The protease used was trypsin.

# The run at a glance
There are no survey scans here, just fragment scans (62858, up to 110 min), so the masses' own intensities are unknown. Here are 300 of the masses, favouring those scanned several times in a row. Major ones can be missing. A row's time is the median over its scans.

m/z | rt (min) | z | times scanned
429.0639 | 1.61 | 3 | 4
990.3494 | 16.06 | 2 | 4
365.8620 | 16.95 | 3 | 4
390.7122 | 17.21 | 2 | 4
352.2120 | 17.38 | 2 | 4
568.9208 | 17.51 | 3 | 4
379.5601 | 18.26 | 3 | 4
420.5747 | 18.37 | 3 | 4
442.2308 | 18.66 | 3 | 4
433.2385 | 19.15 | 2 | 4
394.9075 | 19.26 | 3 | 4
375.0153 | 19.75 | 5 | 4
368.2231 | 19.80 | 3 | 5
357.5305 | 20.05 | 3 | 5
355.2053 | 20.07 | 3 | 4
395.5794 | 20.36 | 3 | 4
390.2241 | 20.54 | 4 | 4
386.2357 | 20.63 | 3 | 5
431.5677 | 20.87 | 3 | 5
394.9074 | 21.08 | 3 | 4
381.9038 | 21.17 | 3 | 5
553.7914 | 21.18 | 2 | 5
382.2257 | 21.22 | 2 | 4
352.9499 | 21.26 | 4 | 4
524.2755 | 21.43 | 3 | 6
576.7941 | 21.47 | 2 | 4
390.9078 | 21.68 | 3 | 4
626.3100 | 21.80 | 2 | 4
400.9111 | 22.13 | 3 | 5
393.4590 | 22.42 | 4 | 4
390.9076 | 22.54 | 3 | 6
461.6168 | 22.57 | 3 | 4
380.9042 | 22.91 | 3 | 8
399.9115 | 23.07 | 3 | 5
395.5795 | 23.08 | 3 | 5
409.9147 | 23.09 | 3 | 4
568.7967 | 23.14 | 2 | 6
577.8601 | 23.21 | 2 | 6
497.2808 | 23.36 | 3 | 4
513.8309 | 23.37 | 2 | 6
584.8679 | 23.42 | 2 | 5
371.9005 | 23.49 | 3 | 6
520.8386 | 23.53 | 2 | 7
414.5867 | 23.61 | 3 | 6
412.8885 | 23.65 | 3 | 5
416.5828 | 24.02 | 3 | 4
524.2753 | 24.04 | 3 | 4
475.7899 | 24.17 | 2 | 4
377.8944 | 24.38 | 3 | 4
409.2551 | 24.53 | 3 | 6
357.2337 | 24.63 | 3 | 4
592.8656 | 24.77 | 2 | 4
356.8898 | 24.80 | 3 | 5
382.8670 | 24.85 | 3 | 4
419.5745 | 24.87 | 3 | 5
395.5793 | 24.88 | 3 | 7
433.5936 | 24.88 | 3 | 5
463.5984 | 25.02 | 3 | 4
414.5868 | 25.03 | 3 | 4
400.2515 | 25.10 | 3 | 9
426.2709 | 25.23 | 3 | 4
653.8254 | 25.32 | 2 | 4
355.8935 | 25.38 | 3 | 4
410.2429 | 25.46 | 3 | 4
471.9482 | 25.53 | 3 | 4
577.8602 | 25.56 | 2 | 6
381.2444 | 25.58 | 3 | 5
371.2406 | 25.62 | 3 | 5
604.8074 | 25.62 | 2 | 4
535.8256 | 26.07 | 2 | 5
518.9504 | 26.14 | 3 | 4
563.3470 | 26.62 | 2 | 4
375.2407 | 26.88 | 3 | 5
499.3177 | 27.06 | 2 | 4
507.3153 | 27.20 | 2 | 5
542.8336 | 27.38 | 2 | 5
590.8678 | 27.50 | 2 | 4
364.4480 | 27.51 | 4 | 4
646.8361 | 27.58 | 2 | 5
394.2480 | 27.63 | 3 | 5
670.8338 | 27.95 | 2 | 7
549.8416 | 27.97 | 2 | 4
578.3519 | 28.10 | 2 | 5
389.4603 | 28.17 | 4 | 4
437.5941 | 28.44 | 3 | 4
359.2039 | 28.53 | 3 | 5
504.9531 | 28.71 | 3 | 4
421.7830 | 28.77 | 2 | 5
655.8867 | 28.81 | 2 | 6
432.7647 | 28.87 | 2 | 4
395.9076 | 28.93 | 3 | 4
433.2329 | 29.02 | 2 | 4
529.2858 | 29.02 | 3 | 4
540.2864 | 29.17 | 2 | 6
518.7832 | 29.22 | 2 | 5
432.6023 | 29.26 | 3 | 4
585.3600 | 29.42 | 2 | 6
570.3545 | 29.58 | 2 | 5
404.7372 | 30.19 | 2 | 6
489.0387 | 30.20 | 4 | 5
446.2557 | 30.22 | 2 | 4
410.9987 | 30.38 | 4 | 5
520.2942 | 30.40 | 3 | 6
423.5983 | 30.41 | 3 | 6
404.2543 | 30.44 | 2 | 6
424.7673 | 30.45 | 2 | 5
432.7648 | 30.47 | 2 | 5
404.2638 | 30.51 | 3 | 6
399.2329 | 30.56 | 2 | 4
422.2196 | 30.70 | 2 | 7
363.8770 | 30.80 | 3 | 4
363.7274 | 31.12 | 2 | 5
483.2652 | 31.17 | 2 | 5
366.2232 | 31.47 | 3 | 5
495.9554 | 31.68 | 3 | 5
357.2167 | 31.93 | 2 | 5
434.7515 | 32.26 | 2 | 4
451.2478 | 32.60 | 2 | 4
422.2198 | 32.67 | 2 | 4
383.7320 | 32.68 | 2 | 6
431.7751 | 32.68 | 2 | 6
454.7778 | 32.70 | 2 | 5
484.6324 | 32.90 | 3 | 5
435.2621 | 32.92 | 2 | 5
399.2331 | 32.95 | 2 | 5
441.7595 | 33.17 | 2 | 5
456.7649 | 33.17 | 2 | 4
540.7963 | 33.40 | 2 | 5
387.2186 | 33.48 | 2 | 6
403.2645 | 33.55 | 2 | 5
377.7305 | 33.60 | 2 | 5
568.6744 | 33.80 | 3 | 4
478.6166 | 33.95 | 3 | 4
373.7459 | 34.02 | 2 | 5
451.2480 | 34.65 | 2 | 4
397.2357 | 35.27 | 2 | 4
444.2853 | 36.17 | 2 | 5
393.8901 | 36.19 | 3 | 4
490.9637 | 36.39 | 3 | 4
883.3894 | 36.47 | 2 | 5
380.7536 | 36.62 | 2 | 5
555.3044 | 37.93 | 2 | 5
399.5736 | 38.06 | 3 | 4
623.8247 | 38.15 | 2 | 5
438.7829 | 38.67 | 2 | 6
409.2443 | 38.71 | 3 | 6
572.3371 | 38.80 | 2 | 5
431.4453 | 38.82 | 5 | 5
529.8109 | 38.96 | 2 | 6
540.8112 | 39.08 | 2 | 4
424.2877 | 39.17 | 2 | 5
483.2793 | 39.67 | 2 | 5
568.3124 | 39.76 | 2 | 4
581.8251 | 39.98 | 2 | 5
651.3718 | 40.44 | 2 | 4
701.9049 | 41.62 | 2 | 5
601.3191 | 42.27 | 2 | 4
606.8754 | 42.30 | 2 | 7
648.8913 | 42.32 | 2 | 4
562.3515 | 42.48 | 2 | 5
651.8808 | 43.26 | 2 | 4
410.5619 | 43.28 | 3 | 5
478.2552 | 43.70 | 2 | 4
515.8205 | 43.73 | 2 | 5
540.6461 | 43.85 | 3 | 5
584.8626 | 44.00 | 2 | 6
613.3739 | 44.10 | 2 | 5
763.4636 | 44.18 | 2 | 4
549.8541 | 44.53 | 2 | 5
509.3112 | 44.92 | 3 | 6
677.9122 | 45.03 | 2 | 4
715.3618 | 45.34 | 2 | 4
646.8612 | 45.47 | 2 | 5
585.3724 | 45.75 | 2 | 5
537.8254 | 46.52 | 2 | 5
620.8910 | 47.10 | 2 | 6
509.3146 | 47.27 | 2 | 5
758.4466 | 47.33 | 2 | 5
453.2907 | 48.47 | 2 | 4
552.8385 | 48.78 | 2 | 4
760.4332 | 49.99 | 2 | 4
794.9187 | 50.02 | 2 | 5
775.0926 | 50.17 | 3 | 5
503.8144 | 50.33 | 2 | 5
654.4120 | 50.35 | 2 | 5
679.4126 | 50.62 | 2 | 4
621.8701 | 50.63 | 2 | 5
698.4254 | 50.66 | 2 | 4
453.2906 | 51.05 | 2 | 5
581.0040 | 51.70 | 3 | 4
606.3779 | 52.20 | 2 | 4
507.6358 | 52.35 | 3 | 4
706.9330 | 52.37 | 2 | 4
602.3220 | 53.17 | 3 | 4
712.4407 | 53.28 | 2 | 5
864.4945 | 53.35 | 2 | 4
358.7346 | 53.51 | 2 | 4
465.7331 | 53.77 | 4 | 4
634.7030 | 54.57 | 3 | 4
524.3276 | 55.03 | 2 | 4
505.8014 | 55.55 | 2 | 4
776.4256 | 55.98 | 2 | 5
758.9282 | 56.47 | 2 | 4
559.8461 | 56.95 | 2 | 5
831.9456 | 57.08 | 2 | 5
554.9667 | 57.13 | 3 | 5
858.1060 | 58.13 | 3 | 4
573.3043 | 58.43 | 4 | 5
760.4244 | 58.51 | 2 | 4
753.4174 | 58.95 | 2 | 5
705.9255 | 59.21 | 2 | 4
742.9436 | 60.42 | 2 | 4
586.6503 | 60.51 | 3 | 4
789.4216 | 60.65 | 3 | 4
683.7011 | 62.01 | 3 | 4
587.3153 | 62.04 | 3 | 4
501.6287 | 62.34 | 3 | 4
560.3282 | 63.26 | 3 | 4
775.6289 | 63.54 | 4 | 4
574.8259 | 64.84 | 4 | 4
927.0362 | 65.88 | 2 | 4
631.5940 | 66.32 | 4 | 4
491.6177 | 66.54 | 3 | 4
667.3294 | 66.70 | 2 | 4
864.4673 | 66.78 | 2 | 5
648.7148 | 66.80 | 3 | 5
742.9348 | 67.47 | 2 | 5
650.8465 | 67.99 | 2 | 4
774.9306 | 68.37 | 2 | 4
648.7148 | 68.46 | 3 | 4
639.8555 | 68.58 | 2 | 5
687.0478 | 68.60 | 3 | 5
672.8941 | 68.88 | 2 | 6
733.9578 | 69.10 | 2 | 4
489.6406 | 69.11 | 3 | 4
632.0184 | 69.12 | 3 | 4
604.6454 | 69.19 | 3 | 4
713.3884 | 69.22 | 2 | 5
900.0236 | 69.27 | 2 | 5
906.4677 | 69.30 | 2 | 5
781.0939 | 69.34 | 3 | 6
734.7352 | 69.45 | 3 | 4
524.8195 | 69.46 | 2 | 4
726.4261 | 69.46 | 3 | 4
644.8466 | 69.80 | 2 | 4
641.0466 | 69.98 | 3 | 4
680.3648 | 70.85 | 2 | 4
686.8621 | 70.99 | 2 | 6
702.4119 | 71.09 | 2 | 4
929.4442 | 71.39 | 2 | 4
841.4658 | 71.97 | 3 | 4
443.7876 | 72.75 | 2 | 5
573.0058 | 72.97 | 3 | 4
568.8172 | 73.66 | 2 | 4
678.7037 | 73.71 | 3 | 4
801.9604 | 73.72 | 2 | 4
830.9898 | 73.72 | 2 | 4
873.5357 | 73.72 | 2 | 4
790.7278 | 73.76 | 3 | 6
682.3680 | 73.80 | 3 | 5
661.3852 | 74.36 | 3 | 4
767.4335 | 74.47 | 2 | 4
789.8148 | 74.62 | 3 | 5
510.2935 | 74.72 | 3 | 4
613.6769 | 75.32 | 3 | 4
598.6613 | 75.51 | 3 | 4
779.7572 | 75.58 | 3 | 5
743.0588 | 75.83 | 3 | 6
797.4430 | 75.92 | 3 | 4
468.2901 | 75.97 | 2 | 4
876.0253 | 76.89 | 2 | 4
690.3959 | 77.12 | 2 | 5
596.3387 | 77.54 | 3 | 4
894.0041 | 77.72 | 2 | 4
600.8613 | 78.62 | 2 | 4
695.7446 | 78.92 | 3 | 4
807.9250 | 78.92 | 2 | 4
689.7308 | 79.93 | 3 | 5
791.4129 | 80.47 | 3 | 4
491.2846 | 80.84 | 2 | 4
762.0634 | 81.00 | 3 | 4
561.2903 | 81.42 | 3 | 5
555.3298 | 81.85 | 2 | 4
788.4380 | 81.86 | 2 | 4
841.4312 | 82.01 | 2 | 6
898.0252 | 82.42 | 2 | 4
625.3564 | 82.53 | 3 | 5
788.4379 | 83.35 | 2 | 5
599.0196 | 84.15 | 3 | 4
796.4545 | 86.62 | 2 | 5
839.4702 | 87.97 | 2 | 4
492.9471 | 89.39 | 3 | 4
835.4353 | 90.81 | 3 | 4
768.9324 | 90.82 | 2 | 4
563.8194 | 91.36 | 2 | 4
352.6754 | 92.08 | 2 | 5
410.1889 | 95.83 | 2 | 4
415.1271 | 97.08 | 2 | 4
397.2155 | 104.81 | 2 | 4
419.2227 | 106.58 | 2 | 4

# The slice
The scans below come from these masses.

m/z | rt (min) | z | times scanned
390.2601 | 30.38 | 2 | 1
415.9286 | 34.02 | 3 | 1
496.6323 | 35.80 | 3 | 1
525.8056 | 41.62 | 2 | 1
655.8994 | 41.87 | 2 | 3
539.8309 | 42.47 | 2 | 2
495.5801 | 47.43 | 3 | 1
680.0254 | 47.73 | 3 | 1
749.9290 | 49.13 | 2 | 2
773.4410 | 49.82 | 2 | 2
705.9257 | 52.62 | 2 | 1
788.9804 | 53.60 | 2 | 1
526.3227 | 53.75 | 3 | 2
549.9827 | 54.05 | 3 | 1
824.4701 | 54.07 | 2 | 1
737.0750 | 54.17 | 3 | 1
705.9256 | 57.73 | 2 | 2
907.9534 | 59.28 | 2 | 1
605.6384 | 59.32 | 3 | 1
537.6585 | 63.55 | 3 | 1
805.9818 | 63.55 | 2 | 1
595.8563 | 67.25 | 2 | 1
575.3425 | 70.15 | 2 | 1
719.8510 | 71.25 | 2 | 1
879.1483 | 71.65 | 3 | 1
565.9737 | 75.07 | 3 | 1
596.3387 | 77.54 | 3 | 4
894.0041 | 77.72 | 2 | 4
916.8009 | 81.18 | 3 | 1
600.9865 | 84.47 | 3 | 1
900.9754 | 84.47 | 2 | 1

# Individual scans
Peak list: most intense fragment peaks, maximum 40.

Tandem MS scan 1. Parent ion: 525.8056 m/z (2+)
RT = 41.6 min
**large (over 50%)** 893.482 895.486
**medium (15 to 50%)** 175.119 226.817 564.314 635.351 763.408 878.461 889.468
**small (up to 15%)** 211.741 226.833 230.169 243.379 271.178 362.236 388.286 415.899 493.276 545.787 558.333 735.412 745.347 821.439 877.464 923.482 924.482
Peak annotations: 175.119 = y_1, 271.178 = y_2-NH3, 362.236 = b_1, 493.276 = b_2, 558.333 = y_5, 564.314 = b_3, 635.351 = b_4, 735.412 = a_5, 763.408 = b_5
Sequence: [TMTpro]-GMAAQIR
Assignment confidence: 99%

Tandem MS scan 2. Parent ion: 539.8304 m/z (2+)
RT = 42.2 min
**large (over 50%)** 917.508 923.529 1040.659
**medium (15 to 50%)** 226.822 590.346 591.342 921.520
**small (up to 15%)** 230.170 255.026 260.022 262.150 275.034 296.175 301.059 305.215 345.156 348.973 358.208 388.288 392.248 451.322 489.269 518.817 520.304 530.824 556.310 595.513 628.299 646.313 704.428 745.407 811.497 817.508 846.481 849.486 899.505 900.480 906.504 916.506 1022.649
Peak annotations: 262.150 = y_2, 305.215 = tag ion, 358.208 = y_3-NH3, 392.248 = b_1, 520.304 = b_2, 530.824 = precursor-H2O++, 591.342 = b_3, 704.428 = b_4, 817.508 = b_5
Sequence: [TMTpro]-SQAILSR
Assignment confidence: 90%

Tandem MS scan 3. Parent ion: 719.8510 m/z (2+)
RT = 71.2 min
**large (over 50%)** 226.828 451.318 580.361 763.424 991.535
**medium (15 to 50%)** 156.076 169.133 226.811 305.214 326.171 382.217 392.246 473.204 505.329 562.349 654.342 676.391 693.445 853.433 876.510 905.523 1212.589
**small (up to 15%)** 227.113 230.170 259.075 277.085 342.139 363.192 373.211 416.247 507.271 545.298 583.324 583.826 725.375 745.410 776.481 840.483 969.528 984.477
Peak annotations: 156.076 = y_1, 227.113 = y_2, 305.214 = tag ion, 342.139 = y_3, 392.246 = b_1, 507.271 = b_2, 654.342 = b_3, 725.375 = b_4, 853.433 = b_5, 984.477 = b_6, 1212.589 = b_8
Sequence: [TMTpro]-SDFAQMLDAH
Assignment confidence: 99%

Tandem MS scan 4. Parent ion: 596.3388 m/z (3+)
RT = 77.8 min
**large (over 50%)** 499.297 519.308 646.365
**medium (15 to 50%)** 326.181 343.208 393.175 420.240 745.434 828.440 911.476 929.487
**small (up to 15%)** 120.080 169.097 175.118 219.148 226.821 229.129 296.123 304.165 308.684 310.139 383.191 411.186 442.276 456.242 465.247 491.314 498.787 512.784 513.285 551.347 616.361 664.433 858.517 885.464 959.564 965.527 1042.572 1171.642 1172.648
Peak annotations: 120.080 = imm F, 169.097 = PA internal, 175.118 = y_1, 229.129 = y_2-NH3, 304.165 = VFG internal, 310.139 = PPD internal, 326.181 = y_3-NH3, 343.208 = y_3, 411.186 = PPDT internal, 420.240 = b_1, 442.276 = y_4, 491.314 = a_2, 499.297 = y_5, 519.308 = b_2, 616.361 = b_3, 646.365 = y_6, 745.434 = y_7, 828.440 = b_5, 858.517 = y_8, 911.476 = b_6-H2O, 929.487 = b_6, 959.564 = y_9, 1042.572 = b_7, 1171.642 = y_11, 1172.648 = y_11 13C
Sequence: [TMTpro]-DVPPDTIVFGVPAR
Assignment confidence: 99%

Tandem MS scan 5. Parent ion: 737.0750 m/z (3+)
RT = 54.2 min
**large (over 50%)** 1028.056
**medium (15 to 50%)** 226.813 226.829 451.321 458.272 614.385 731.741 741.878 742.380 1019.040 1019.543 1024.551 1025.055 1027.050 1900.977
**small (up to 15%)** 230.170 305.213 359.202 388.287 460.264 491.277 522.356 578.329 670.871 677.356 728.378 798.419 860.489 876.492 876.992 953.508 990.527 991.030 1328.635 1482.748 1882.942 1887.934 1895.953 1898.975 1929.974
Peak annotations: 305.213 = tag ion, 451.321 = y_1, 614.385 = y_2, 677.356 = b_9++, 741.878 = b_10++, 742.380 = b_10++ 13C, 798.419 = b_11++, 1482.748 = b_10
Sequence: [TMTpro]-TLRENGTYNEIYK[TMTpro]
Assignment confidence: 90%

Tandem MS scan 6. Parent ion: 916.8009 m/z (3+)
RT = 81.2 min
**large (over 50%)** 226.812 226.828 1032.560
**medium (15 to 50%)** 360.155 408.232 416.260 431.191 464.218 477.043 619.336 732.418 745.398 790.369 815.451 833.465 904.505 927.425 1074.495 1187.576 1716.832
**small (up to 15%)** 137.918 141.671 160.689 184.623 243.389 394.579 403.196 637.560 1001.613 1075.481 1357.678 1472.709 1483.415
Peak annotations: 360.155 = PFD internal, 416.260 = y_3, 431.191 = PFDA internal, 464.218 = y_8++, 619.336 = b_3, 732.418 = b_4, 790.369 = y_7, 815.451 = b_5-H2O, 833.465 = b_5, 904.505 = b_6, 927.425 = y_8, 1032.560 = b_7, 1074.495 = y_9, 1187.576 = y_10, 1357.678 = y_12, 1472.709 = y_13, 1716.832 = y_15
Sequence: [TMTpro]-AENITAQPFDAVIFHGDSDQLR
Assignment confidence: 99%

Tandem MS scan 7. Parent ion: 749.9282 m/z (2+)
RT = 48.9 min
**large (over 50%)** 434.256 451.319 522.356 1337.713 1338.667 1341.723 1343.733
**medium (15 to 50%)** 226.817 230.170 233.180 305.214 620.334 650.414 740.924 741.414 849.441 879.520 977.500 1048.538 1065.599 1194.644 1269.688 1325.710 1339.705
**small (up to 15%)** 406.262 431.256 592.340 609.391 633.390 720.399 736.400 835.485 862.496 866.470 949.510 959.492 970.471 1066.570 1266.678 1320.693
Peak annotations: 305.214 = tag ion, 406.262 = a_1, 431.256 = y_5-H2O++, 434.256 = b_1, 451.319 = y_1, 522.356 = y_2, 592.340 = a_2, 620.334 = b_2, 633.390 = y_3-NH3, 650.414 = y_3, 720.399 = a_3, 740.924 = precursor-H2O++, 741.414 = precursor-NH3++, 849.441 = b_4, 862.496 = y_5-NH3, 879.520 = y_5, 949.510 = a_5, 959.492 = b_5-H2O, 977.500 = b_5, 1048.538 = b_6, 1065.599 = y_6
Sequence: [TMTpro]-EWQTQAK[TMTpro]
Assignment confidence: 98%

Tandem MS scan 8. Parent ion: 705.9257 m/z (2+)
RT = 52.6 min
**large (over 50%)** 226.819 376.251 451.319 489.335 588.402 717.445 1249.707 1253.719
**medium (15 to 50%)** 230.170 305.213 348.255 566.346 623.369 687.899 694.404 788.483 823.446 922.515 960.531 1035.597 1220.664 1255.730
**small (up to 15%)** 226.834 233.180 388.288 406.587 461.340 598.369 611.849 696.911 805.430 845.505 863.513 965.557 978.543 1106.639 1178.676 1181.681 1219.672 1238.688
Peak annotations: none made
Sequence: unidentified

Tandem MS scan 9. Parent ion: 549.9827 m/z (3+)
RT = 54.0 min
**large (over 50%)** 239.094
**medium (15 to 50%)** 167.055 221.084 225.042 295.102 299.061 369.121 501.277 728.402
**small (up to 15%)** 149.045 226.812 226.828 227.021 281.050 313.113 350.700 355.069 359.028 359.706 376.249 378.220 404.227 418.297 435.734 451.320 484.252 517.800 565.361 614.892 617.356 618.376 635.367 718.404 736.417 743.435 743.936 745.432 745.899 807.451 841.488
Peak annotations: 376.249 = b_1, 404.227 = y_4, 484.252 = y_5-NH3, 501.277 = y_5, 617.356 = b_4-H2O, 635.367 = b_4, 718.404 = b_5-H2O, 728.402 = y_7, 736.417 = b_5, 807.451 = b_6, 841.488 = y_8
Sequence: [TMTpro]-ATGTTAINLPAGTR
Assignment confidence: 99%

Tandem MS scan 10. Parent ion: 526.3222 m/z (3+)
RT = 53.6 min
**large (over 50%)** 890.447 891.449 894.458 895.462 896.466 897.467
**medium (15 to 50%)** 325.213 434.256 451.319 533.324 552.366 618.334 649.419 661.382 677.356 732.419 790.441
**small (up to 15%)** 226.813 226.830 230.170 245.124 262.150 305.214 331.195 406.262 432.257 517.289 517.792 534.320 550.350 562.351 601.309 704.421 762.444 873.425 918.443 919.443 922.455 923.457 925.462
Peak annotations: 305.214 = tag ion, 325.213 = y_3++, 406.262 = a_1, 434.256 = b_1, 451.319 = y_1, 533.324 = b_2, 552.366 = y_2, 649.419 = y_3, 661.382 = b_3, 704.421 = a_4, 732.419 = b_4
Sequence: [TMTpro]-EVQAPVPTK[TMTpro]
Assignment confidence: 99%

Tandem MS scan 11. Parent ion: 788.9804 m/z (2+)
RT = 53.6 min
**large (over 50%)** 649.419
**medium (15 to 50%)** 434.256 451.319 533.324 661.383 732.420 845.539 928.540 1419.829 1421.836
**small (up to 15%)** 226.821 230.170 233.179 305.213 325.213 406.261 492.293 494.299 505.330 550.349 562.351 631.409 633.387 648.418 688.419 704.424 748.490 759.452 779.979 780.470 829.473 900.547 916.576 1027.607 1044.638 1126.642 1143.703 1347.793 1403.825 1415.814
Same neutral mass as scan 10, in a different charge state and at about the same time. The peaks in common include that scan's b_1, b_2, b_3, b_4, y_1 and y_3.
Peak annotations: 305.213 = tag ion, 406.261 = a_1, 434.256 = b_1, 451.319 = y_1, 505.330 = a_2, 533.324 = b_2, 631.409 = y_3-H2O, 633.387 = a_3, 649.419 = y_3, 661.383 = b_3, 704.424 = a_4, 732.420 = b_4, 748.490 = y_4, 779.979 = precursor-H2O++, 780.470 = precursor-NH3++, 829.473 = b_5, 845.539 = y_5, 900.547 = a_6, 916.576 = y_6, 928.540 = b_6, 1027.607 = y_7-NH3, 1044.638 = y_7, 1126.642 = b_8, 1143.703 = y_8
Sequence: [TMTpro]-EVQAPVPTK[TMTpro]
Assignment confidence: 99%

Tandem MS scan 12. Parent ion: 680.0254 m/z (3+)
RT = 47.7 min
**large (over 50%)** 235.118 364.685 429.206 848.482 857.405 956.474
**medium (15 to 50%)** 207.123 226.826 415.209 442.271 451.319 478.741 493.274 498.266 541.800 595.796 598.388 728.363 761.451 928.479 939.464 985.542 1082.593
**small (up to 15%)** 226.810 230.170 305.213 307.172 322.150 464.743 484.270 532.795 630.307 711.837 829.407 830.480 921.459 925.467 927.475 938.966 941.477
Peak annotations: 207.123 = PH-CO internal, 235.118 = PH internal, 305.213 = tag ion, 307.172 = b_3++, 322.150 = PHS internal, 364.685 = b_4++, 429.206 = b_5++, 442.271 = b_1, 451.319 = y_1, 478.741 = b_6++, 484.270 = y_5-H2O++, 493.274 = y_5++, 532.795 = y_6-H2O++, 541.800 = y_6++, 595.796 = b_8++, 598.388 = y_2, 630.307 = b_9-H2O++, 711.837 = b_10-H2O++, 728.363 = b_4, 761.451 = y_3, 829.407 = a_5, 848.482 = y_4, 857.405 = b_5, 928.479 = a_6, 956.474 = b_6, 985.542 = y_5, 1082.593 = y_6
Sequence: [TMTpro]-HGNDEVPHSYFK[TMTpro]
Assignment confidence: 99%

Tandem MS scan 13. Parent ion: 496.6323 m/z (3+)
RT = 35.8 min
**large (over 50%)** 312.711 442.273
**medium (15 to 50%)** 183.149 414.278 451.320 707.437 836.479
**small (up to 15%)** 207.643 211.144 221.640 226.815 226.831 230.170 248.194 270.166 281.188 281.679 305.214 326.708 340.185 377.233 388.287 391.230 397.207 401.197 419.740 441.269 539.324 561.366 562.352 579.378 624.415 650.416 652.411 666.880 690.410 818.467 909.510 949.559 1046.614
Peak annotations: 183.149 = PI-CO internal, 211.144 = PI internal, 221.640 = b_1++, 270.166 = b_2++, 281.679 = y_2-NH3++, 305.214 = tag ion, 326.708 = b_3++, 340.185 = PIE internal, 391.230 = b_4++, 397.207 = PIEG internal, 414.278 = a_1, 419.740 = b_5++, 442.273 = b_1, 451.320 = y_1, 539.324 = b_2, 561.366 = y_2-H2O, 562.352 = y_2-NH3, 579.378 = y_2, 624.415 = a_3, 650.416 = y_3, 652.411 = b_3, 690.410 = y_4-NH3, 707.437 = y_4, 818.467 = y_5-H2O, 836.479 = y_5, 909.510 = b_6, 949.559 = y_6, 1046.614 = y_7
Sequence: [TMTpro]-HPIEGAQK[TMTpro]
Assignment confidence: 99%

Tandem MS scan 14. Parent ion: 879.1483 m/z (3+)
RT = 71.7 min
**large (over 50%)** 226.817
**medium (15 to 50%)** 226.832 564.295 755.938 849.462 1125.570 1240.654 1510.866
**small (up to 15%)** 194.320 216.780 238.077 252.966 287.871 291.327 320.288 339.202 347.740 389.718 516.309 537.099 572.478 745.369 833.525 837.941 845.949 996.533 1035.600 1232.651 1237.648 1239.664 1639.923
Peak annotations: 564.295 = b_3, 755.938 = y_10++, 849.462 = b_6, 996.533 = b_7, 1125.570 = b_8, 1510.866 = y_10, 1639.923 = y_11
Sequence: [TMTpro]-SGDLTAFEPELLK[TMTpro]EHNAR
Assignment confidence: 60%
Alternatives: something else, probability 40%

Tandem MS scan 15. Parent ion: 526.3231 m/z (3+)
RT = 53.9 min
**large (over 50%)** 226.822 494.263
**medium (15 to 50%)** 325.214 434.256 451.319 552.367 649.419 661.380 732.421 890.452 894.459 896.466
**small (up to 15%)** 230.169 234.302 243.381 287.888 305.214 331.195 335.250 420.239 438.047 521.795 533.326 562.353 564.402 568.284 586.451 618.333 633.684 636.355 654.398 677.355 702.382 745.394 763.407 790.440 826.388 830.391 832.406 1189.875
Same neutral mass as scan 11, in a different charge state and at about the same time. Shared peaks include scan 11's b_1, b_2, b_3, b_4, y_1 and y_3.
Peak annotations: 305.214 = tag ion, 325.214 = y_3++, 434.256 = b_1, 451.319 = y_1, 533.326 = b_2, 552.367 = y_2, 649.419 = y_3, 661.380 = b_3, 732.421 = b_4
Sequence: [TMTpro]-EVQAPVPTK[TMTpro]
Assignment confidence: 99%

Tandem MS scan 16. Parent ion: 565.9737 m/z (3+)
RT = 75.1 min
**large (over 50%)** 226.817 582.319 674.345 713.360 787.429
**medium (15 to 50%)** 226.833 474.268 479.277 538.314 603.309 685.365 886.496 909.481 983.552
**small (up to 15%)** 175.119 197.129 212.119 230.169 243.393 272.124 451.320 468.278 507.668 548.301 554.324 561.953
Peak annotations: 175.119 = y_1, 197.129 = PV internal, 272.124 = AEA internal, 468.278 = b_1, 474.268 = y_4, 554.324 = a_2, 582.319 = b_2, 603.309 = y_5, 674.345 = y_6, 685.365 = a_3, 713.360 = b_3, 787.429 = y_7, 886.496 = y_8, 909.481 = b_5, 983.552 = y_9
Sequence: [TMTpro]-YNMPVIAEAVER
Assignment confidence: 99%

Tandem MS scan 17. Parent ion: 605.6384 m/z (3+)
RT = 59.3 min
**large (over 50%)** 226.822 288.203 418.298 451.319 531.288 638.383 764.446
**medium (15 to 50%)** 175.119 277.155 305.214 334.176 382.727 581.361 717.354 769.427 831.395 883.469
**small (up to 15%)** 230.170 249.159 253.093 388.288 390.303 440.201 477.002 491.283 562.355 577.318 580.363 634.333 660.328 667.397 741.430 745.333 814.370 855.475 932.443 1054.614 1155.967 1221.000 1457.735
Peak annotations: 175.119 = y_1, 288.203 = y_2, 305.214 = tag ion, 390.303 = a_1, 418.298 = b_1, 531.288 = y_5, 581.361 = b_2, 638.383 = b_3, 660.328 = y_6, 717.354 = y_7, 741.430 = a_4, 769.427 = b_4, 814.370 = y_8-NH3, 831.395 = y_8, 855.475 = a_5, 883.469 = b_5, 932.443 = y_9
Sequence: [TMTpro]-IYGMNTNGEGADLR
Assignment confidence: 99%

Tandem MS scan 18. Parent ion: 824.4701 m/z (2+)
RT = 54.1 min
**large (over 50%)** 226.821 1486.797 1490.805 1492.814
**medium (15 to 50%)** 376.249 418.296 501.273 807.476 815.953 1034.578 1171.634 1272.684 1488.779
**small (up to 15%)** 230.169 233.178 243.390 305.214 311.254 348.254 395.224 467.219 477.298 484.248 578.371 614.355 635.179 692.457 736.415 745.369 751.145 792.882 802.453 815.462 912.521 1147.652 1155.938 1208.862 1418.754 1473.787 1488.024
The same neutral mass as scan 9, at another charge and at about the same time. Recurring here: that scan's b_1, b_5 and y_5.
Peak annotations: 305.214 = tag ion, 348.254 = a_1, 376.249 = b_1, 477.298 = b_2, 484.248 = y_5-NH3, 501.273 = y_5, 614.355 = y_6, 736.415 = b_5, 815.462 = precursor-H2O++, 815.953 = precursor-NH3++, 912.521 = y_9, 1034.578 = b_8, 1147.652 = b_9, 1171.634 = y_12, 1272.684 = y_13, 1473.787 = b_13
Sequence: [TMTpro]-ATGTTAINLPAGTR
Assignment confidence: 90%

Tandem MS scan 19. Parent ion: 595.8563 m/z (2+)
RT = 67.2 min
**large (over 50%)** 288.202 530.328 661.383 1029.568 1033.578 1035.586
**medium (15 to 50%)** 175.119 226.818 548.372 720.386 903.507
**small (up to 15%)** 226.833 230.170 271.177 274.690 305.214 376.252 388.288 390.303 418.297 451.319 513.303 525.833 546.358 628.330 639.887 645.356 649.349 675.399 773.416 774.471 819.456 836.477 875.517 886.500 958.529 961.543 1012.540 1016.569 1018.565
Peak annotations: 175.119 = y_1, 271.177 = y_2-NH3, 288.202 = y_2, 305.214 = tag ion, 390.303 = a_1, 418.297 = b_1, 513.303 = y_4-NH3, 530.328 = y_4, 546.358 = b_2, 628.330 = y_5-NH3, 645.356 = y_5, 661.383 = b_3, 773.416 = y_6, 774.471 = b_4, 875.517 = a_5, 903.507 = b_5
Sequence: [TMTpro]-LQDLELR
Assignment confidence: 90%

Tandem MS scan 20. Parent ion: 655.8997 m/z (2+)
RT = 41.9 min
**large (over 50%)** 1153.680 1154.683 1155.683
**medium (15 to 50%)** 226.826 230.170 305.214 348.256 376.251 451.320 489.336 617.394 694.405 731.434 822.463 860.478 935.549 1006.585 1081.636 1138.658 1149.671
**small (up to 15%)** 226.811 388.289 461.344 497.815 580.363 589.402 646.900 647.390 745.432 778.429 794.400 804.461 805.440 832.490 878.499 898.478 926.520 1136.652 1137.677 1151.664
Peak annotations: 305.214 = tag ion, 348.256 = a_1, 376.251 = b_1, 451.320 = y_1, 580.363 = y_2, 589.402 = a_4, 617.394 = b_4, 646.900 = precursor-H2O++, 647.390 = precursor-NH3++, 694.405 = y_3, 731.434 = b_5, 832.490 = a_6, 860.478 = b_6, 935.549 = y_6
Sequence: [TMTpro]-AVAANEK[TMTpro]
Assignment confidence: 25%
Alternatives: something else, probability 75%

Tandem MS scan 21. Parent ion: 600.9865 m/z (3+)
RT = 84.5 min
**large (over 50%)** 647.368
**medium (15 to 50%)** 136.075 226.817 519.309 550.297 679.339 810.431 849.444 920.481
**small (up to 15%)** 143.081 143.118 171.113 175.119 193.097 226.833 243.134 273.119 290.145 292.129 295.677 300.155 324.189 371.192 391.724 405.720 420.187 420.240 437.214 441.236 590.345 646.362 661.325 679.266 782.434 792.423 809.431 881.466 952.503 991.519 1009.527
Peak annotations: 136.075 = imm Y, 143.081 = AA internal, 143.118 = VA-CO internal, 171.113 = VA internal, 175.119 = y_1, 243.134 = LE internal, 273.119 = y_2-NH3, 290.145 = y_2, 292.129 = AGY internal, 300.155 = GLE internal, 371.192 = AGLE internal, 420.187 = y_3-NH3, 420.240 = b_1, 437.214 = y_3, 519.309 = b_2, 550.297 = y_4, 590.345 = b_3, 647.368 = b_4, 661.325 = y_5-H2O, 679.339 = y_5, 782.434 = a_5, 792.423 = y_6, 810.431 = b_5, 849.444 = y_7, 881.466 = b_6, 920.481 = y_8, 952.503 = b_7, 991.519 = y_9, 1009.527 = b_8
Sequence: [TMTpro]-DVAGYAAGLELFDR
Assignment confidence: 99%

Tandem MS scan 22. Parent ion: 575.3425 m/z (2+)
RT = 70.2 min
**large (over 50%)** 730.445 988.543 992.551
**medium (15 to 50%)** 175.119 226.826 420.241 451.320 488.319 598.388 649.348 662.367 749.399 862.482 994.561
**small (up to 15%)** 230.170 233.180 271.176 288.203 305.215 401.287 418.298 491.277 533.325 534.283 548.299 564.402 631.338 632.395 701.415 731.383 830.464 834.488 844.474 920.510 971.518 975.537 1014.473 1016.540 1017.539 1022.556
Peak annotations: 175.119 = y_1, 271.176 = y_2-NH3, 288.203 = y_2, 305.215 = tag ion, 401.287 = y_3, 420.241 = b_1, 488.319 = y_4, 533.325 = b_2, 662.367 = b_3, 730.445 = y_6, 731.383 = b_4-H2O, 749.399 = b_4, 834.488 = a_5, 844.474 = b_5-H2O, 862.482 = b_5
Sequence: [TMTpro]-DIESILR
Assignment confidence: 99%

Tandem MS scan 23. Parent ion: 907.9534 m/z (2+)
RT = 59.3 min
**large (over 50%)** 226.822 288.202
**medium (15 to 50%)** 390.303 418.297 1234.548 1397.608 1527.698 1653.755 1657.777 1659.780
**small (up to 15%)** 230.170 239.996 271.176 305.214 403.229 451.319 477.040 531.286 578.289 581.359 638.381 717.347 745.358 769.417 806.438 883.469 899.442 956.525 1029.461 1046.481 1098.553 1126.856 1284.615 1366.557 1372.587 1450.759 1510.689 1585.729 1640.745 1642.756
The same neutral mass as scan 17, in a different charge state and at about the same time. The peaks in common include that scan's b_1, b_2, b_3, b_4, b_5, y_2, y_5 and y_7.
Peak annotations: 271.176 = y_2-NH3, 288.202 = y_2, 305.214 = tag ion, 390.303 = a_1, 403.229 = y_3, 418.297 = b_1, 531.286 = y_5, 581.359 = b_2, 638.381 = b_3, 717.347 = y_7, 769.417 = b_4, 883.469 = b_5, 899.442 = precursor-NH3++, 1029.461 = y_10-NH3, 1046.481 = y_10, 1098.553 = b_7, 1234.548 = y_12, 1284.615 = b_9, 1397.608 = y_13, 1510.689 = b_12-NH3, 1527.698 = b_12
Sequence: [TMTpro]-IYGMNTNGEGADLR
Assignment confidence: 99%

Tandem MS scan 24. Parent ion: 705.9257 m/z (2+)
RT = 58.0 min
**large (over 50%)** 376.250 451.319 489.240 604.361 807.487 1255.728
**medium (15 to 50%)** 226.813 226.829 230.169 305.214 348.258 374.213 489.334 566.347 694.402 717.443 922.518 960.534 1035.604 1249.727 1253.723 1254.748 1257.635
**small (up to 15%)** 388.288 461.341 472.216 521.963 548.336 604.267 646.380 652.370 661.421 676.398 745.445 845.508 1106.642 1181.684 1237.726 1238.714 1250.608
Peak annotations: 305.214 = tag ion, 348.258 = a_1, 376.250 = b_1, 451.319 = y_1, 461.341 = a_2, 489.334 = b_2, 548.336 = y_2-H2O, 566.347 = y_2, 604.361 = b_3, 676.398 = y_3-H2O, 694.402 = y_3, 717.443 = b_4, 807.487 = y_4, 845.508 = b_5, 922.518 = y_5, 960.534 = b_6, 1035.604 = y_6
Sequence: [TMTpro]-ALDIQDK[TMTpro]
Assignment confidence: 35%
Alternatives: [TMTpro]-ALDQIDK[TMTpro], probability 30%; something else, probability 35%

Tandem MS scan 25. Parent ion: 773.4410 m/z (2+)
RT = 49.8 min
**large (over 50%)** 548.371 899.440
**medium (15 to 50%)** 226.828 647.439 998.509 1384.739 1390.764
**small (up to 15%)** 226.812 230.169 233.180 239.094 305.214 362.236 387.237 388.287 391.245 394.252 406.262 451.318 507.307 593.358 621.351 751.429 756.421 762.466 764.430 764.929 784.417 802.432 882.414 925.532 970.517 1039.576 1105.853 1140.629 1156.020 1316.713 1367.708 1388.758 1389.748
Peak annotations: 305.214 = tag ion, 406.262 = b_1, 451.318 = y_1, 507.307 = b_2, 548.371 = y_2, 593.358 = a_3, 621.351 = b_3, 647.439 = y_3, 756.421 = a_4, 762.466 = y_4, 764.430 = precursor-H2O++, 764.929 = precursor-NH3++, 784.417 = b_4, 882.414 = b_5-NH3, 899.440 = b_5, 925.532 = y_5, 970.517 = a_6, 998.509 = b_6, 1039.576 = y_6, 1140.629 = y_7
Sequence: [TMTpro]-TTNYDVPK[TMTpro]
Assignment confidence: 99%

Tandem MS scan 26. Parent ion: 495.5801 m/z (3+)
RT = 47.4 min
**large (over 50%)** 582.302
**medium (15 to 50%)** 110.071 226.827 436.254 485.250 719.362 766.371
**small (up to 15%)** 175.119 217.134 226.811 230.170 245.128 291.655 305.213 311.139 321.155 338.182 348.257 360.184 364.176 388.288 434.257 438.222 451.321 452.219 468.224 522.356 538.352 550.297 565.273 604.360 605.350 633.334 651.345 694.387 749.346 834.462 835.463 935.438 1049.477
Peak annotations: 110.071 = imm H, 175.119 = y_1, 217.134 = PF-CO internal, 245.128 = PF internal, 291.655 = y_4++, 305.213 = tag ion, 311.139 = FY internal, 321.155 = y_2-NH3, 338.182 = y_2, 360.184 = y_5++, 436.254 = b_1, 452.219 = b_5++, 468.224 = y_7++, 485.250 = y_3, 550.297 = b_2, 565.273 = y_4-NH3, 582.302 = y_4, 633.334 = b_3-H2O, 651.345 = b_3, 719.362 = y_5, 749.346 = b_4-NH3, 766.371 = b_4, 935.438 = y_7, 1049.477 = y_8
Sequence: [TMTpro]-MNTDHPFYR
Assignment confidence: 99%

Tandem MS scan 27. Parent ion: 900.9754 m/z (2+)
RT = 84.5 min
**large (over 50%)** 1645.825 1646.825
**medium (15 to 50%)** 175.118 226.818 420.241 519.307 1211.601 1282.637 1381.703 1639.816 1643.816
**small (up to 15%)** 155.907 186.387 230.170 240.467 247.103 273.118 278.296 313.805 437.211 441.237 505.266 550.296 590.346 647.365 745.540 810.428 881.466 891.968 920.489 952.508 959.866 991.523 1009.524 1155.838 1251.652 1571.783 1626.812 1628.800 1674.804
The same neutral mass as scan 21, in a different charge state and at about the same time. Recurring here: that scan's b_6, b_7, b_8, y_1, y_3, y_4, y_8 and y_9.
Peak annotations: 175.118 = y_1, 273.118 = y_2-NH3, 420.241 = b_1, 437.211 = y_3, 519.307 = b_2, 550.296 = y_4, 590.346 = b_3, 647.365 = b_4, 810.428 = b_5, 881.466 = b_6, 891.968 = precursor-H2O++, 920.489 = y_8, 952.508 = b_7, 991.523 = y_9, 1009.524 = b_8, 1211.601 = y_11, 1251.652 = b_10, 1282.637 = y_12, 1381.703 = y_13, 1626.812 = b_13
Sequence: [TMTpro]-DVAGYAAGLELFDR
Assignment confidence: 99%

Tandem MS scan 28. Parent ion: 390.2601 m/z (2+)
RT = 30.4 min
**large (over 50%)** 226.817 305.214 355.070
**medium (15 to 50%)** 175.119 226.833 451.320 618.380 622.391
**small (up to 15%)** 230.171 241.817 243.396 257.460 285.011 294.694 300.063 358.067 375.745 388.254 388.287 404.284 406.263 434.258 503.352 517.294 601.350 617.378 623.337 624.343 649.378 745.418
Peak annotations: none made
Sequence: none found

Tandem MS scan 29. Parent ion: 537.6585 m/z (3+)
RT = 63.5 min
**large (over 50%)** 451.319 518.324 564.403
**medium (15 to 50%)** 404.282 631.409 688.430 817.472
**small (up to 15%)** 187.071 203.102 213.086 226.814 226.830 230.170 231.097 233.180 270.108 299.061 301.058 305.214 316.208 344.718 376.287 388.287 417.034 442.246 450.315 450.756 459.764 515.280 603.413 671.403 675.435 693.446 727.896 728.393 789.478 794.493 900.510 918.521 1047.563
Peak annotations: 187.071 = GE internal, 203.102 = ET-CO internal, 213.086 = ET-H2O internal, 231.097 = ET internal, 305.214 = tag ion, 376.287 = a_1, 404.282 = b_1, 451.319 = y_1, 518.324 = b_2, 564.403 = y_2, 603.413 = a_3, 631.409 = b_3, 671.403 = b_4-NH3, 675.435 = y_3-H2O, 688.430 = b_4, 693.446 = y_3, 789.478 = a_5, 794.493 = y_4, 817.472 = b_5, 900.510 = b_6-H2O, 918.521 = b_6, 1047.563 = b_7
Sequence: [TMTpro]-VNLGETEIK[TMTpro]
Assignment confidence: 99%

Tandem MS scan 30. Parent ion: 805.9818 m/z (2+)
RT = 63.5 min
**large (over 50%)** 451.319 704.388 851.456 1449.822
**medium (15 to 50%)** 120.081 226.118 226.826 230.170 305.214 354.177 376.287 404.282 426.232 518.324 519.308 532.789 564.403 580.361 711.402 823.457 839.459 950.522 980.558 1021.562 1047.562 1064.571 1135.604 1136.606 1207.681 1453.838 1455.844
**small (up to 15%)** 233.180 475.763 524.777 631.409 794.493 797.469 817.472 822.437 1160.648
The same neutral mass as scan 29, at another charge and at about the same time. Recurring here: that scan's b_1, b_2, b_3, b_5, b_7, y_1, y_2 and y_4.
Peak annotations: 305.214 = tag ion, 376.287 = a_1, 404.282 = b_1, 451.319 = y_1, 518.324 = b_2, 564.403 = y_2, 631.409 = b_3, 794.493 = y_4, 797.469 = precursor-NH3++, 817.472 = b_5, 980.558 = y_6, 1047.562 = b_7, 1160.648 = b_8, 1207.681 = y_8
Sequence: [TMTpro]-VNLGETEIK[TMTpro]
Assignment confidence: 99%

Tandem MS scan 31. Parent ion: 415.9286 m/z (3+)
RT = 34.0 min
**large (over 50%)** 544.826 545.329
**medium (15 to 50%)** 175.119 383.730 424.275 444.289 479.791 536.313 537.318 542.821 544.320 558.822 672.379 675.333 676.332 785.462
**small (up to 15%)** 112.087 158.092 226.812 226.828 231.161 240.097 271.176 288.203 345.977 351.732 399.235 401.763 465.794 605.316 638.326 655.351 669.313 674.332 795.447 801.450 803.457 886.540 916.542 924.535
Peak annotations: 112.087 = imm R-NH3, 158.092 = y_1-NH3, 175.119 = y_1, 231.161 = b_1++, 271.176 = y_2-NH3, 288.203 = y_2, 351.732 = b_3++, 399.235 = y_3-NH3, 479.791 = b_5++, 544.320 = y_4, 655.351 = y_5-NH3, 672.379 = y_5, 785.462 = y_6
Sequence: [TMTpro]-RLQQQLR
Assignment confidence: 95%

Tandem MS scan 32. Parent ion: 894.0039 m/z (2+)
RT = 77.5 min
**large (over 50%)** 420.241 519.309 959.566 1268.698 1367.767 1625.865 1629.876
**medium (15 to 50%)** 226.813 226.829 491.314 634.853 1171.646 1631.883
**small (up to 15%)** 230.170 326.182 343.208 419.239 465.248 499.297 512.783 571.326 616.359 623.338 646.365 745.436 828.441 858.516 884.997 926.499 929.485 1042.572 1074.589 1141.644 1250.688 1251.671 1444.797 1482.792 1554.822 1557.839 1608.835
The same neutral mass as scan 4, in a different charge state and at about the same time. The peaks in common include that scan's b_7, y_3, y_5, y_6, y_7, y_8, y_9 and y_11.
Peak annotations: 326.182 = y_3-NH3, 343.208 = y_3, 420.241 = b_1, 491.314 = a_2, 499.297 = y_5, 519.309 = b_2, 616.359 = b_3, 623.338 = PPDTIV internal, 634.853 = y_12++, 646.365 = y_6, 745.436 = y_7, 828.441 = b_5, 858.516 = y_8, 884.997 = precursor-H2O++, 929.485 = b_6, 959.566 = y_9, 1042.572 = b_7, 1074.589 = y_10, 1141.644 = b_8, 1171.646 = y_11, 1250.688 = y_12-H2O, 1251.671 = y_12-NH3, 1268.698 = y_12, 1367.767 = y_13, 1444.797 = b_11
Sequence: [TMTpro]-DVPPDTIVFGVPAR
Assignment confidence: 99%

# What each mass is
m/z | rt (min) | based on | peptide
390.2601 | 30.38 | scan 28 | unknown
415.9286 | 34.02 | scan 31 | [TMTpro]-RLQQQLR
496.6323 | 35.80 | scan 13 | [TMTpro]-HPIEGAQK[TMTpro]
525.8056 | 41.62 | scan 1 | [TMTpro]-GMAAQIR
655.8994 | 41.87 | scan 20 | [TMTpro]-AVAANEK[TMTpro] (only a guess)
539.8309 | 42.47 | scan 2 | [TMTpro]-SQAILSR
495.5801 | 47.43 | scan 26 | [TMTpro]-MNTDHPFYR
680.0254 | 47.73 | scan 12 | [TMTpro]-HGNDEVPHSYFK[TMTpro]
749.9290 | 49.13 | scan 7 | [TMTpro]-EWQTQAK[TMTpro]
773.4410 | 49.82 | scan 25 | [TMTpro]-TTNYDVPK[TMTpro]
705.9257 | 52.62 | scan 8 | unknown
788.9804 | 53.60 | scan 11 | [TMTpro]-EVQAPVPTK[TMTpro]
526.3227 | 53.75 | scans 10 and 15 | [TMTpro]-EVQAPVPTK[TMTpro]
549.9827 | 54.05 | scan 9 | [TMTpro]-ATGTTAINLPAGTR
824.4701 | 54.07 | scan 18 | [TMTpro]-ATGTTAINLPAGTR
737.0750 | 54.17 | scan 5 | [TMTpro]-TLRENGTYNEIYK[TMTpro]
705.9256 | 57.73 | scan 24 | [TMTpro]-ALDIQDK[TMTpro] (only a guess)
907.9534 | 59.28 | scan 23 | [TMTpro]-IYGMNTNGEGADLR
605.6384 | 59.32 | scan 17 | [TMTpro]-IYGMNTNGEGADLR
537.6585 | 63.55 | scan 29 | [TMTpro]-VNLGETEIK[TMTpro]
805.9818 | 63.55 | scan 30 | [TMTpro]-VNLGETEIK[TMTpro]
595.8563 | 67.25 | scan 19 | [TMTpro]-LQDLELR
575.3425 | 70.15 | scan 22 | [TMTpro]-DIESILR
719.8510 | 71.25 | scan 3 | [TMTpro]-SDFAQMLDAH
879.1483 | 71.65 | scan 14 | [TMTpro]-SGDLTAFEPELLK[TMTpro]EHNAR (uncertain)
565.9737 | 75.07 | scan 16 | [TMTpro]-YNMPVIAEAVER
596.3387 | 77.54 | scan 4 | [TMTpro]-DVPPDTIVFGVPAR
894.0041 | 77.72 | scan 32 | [TMTpro]-DVPPDTIVFGVPAR
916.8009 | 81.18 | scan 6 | [TMTpro]-AENITAQPFDAVIFHGDSDQLR
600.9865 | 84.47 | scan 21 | [TMTpro]-DVAGYAAGLELFDR
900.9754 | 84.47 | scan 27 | [TMTpro]-DVAGYAAGLELFDR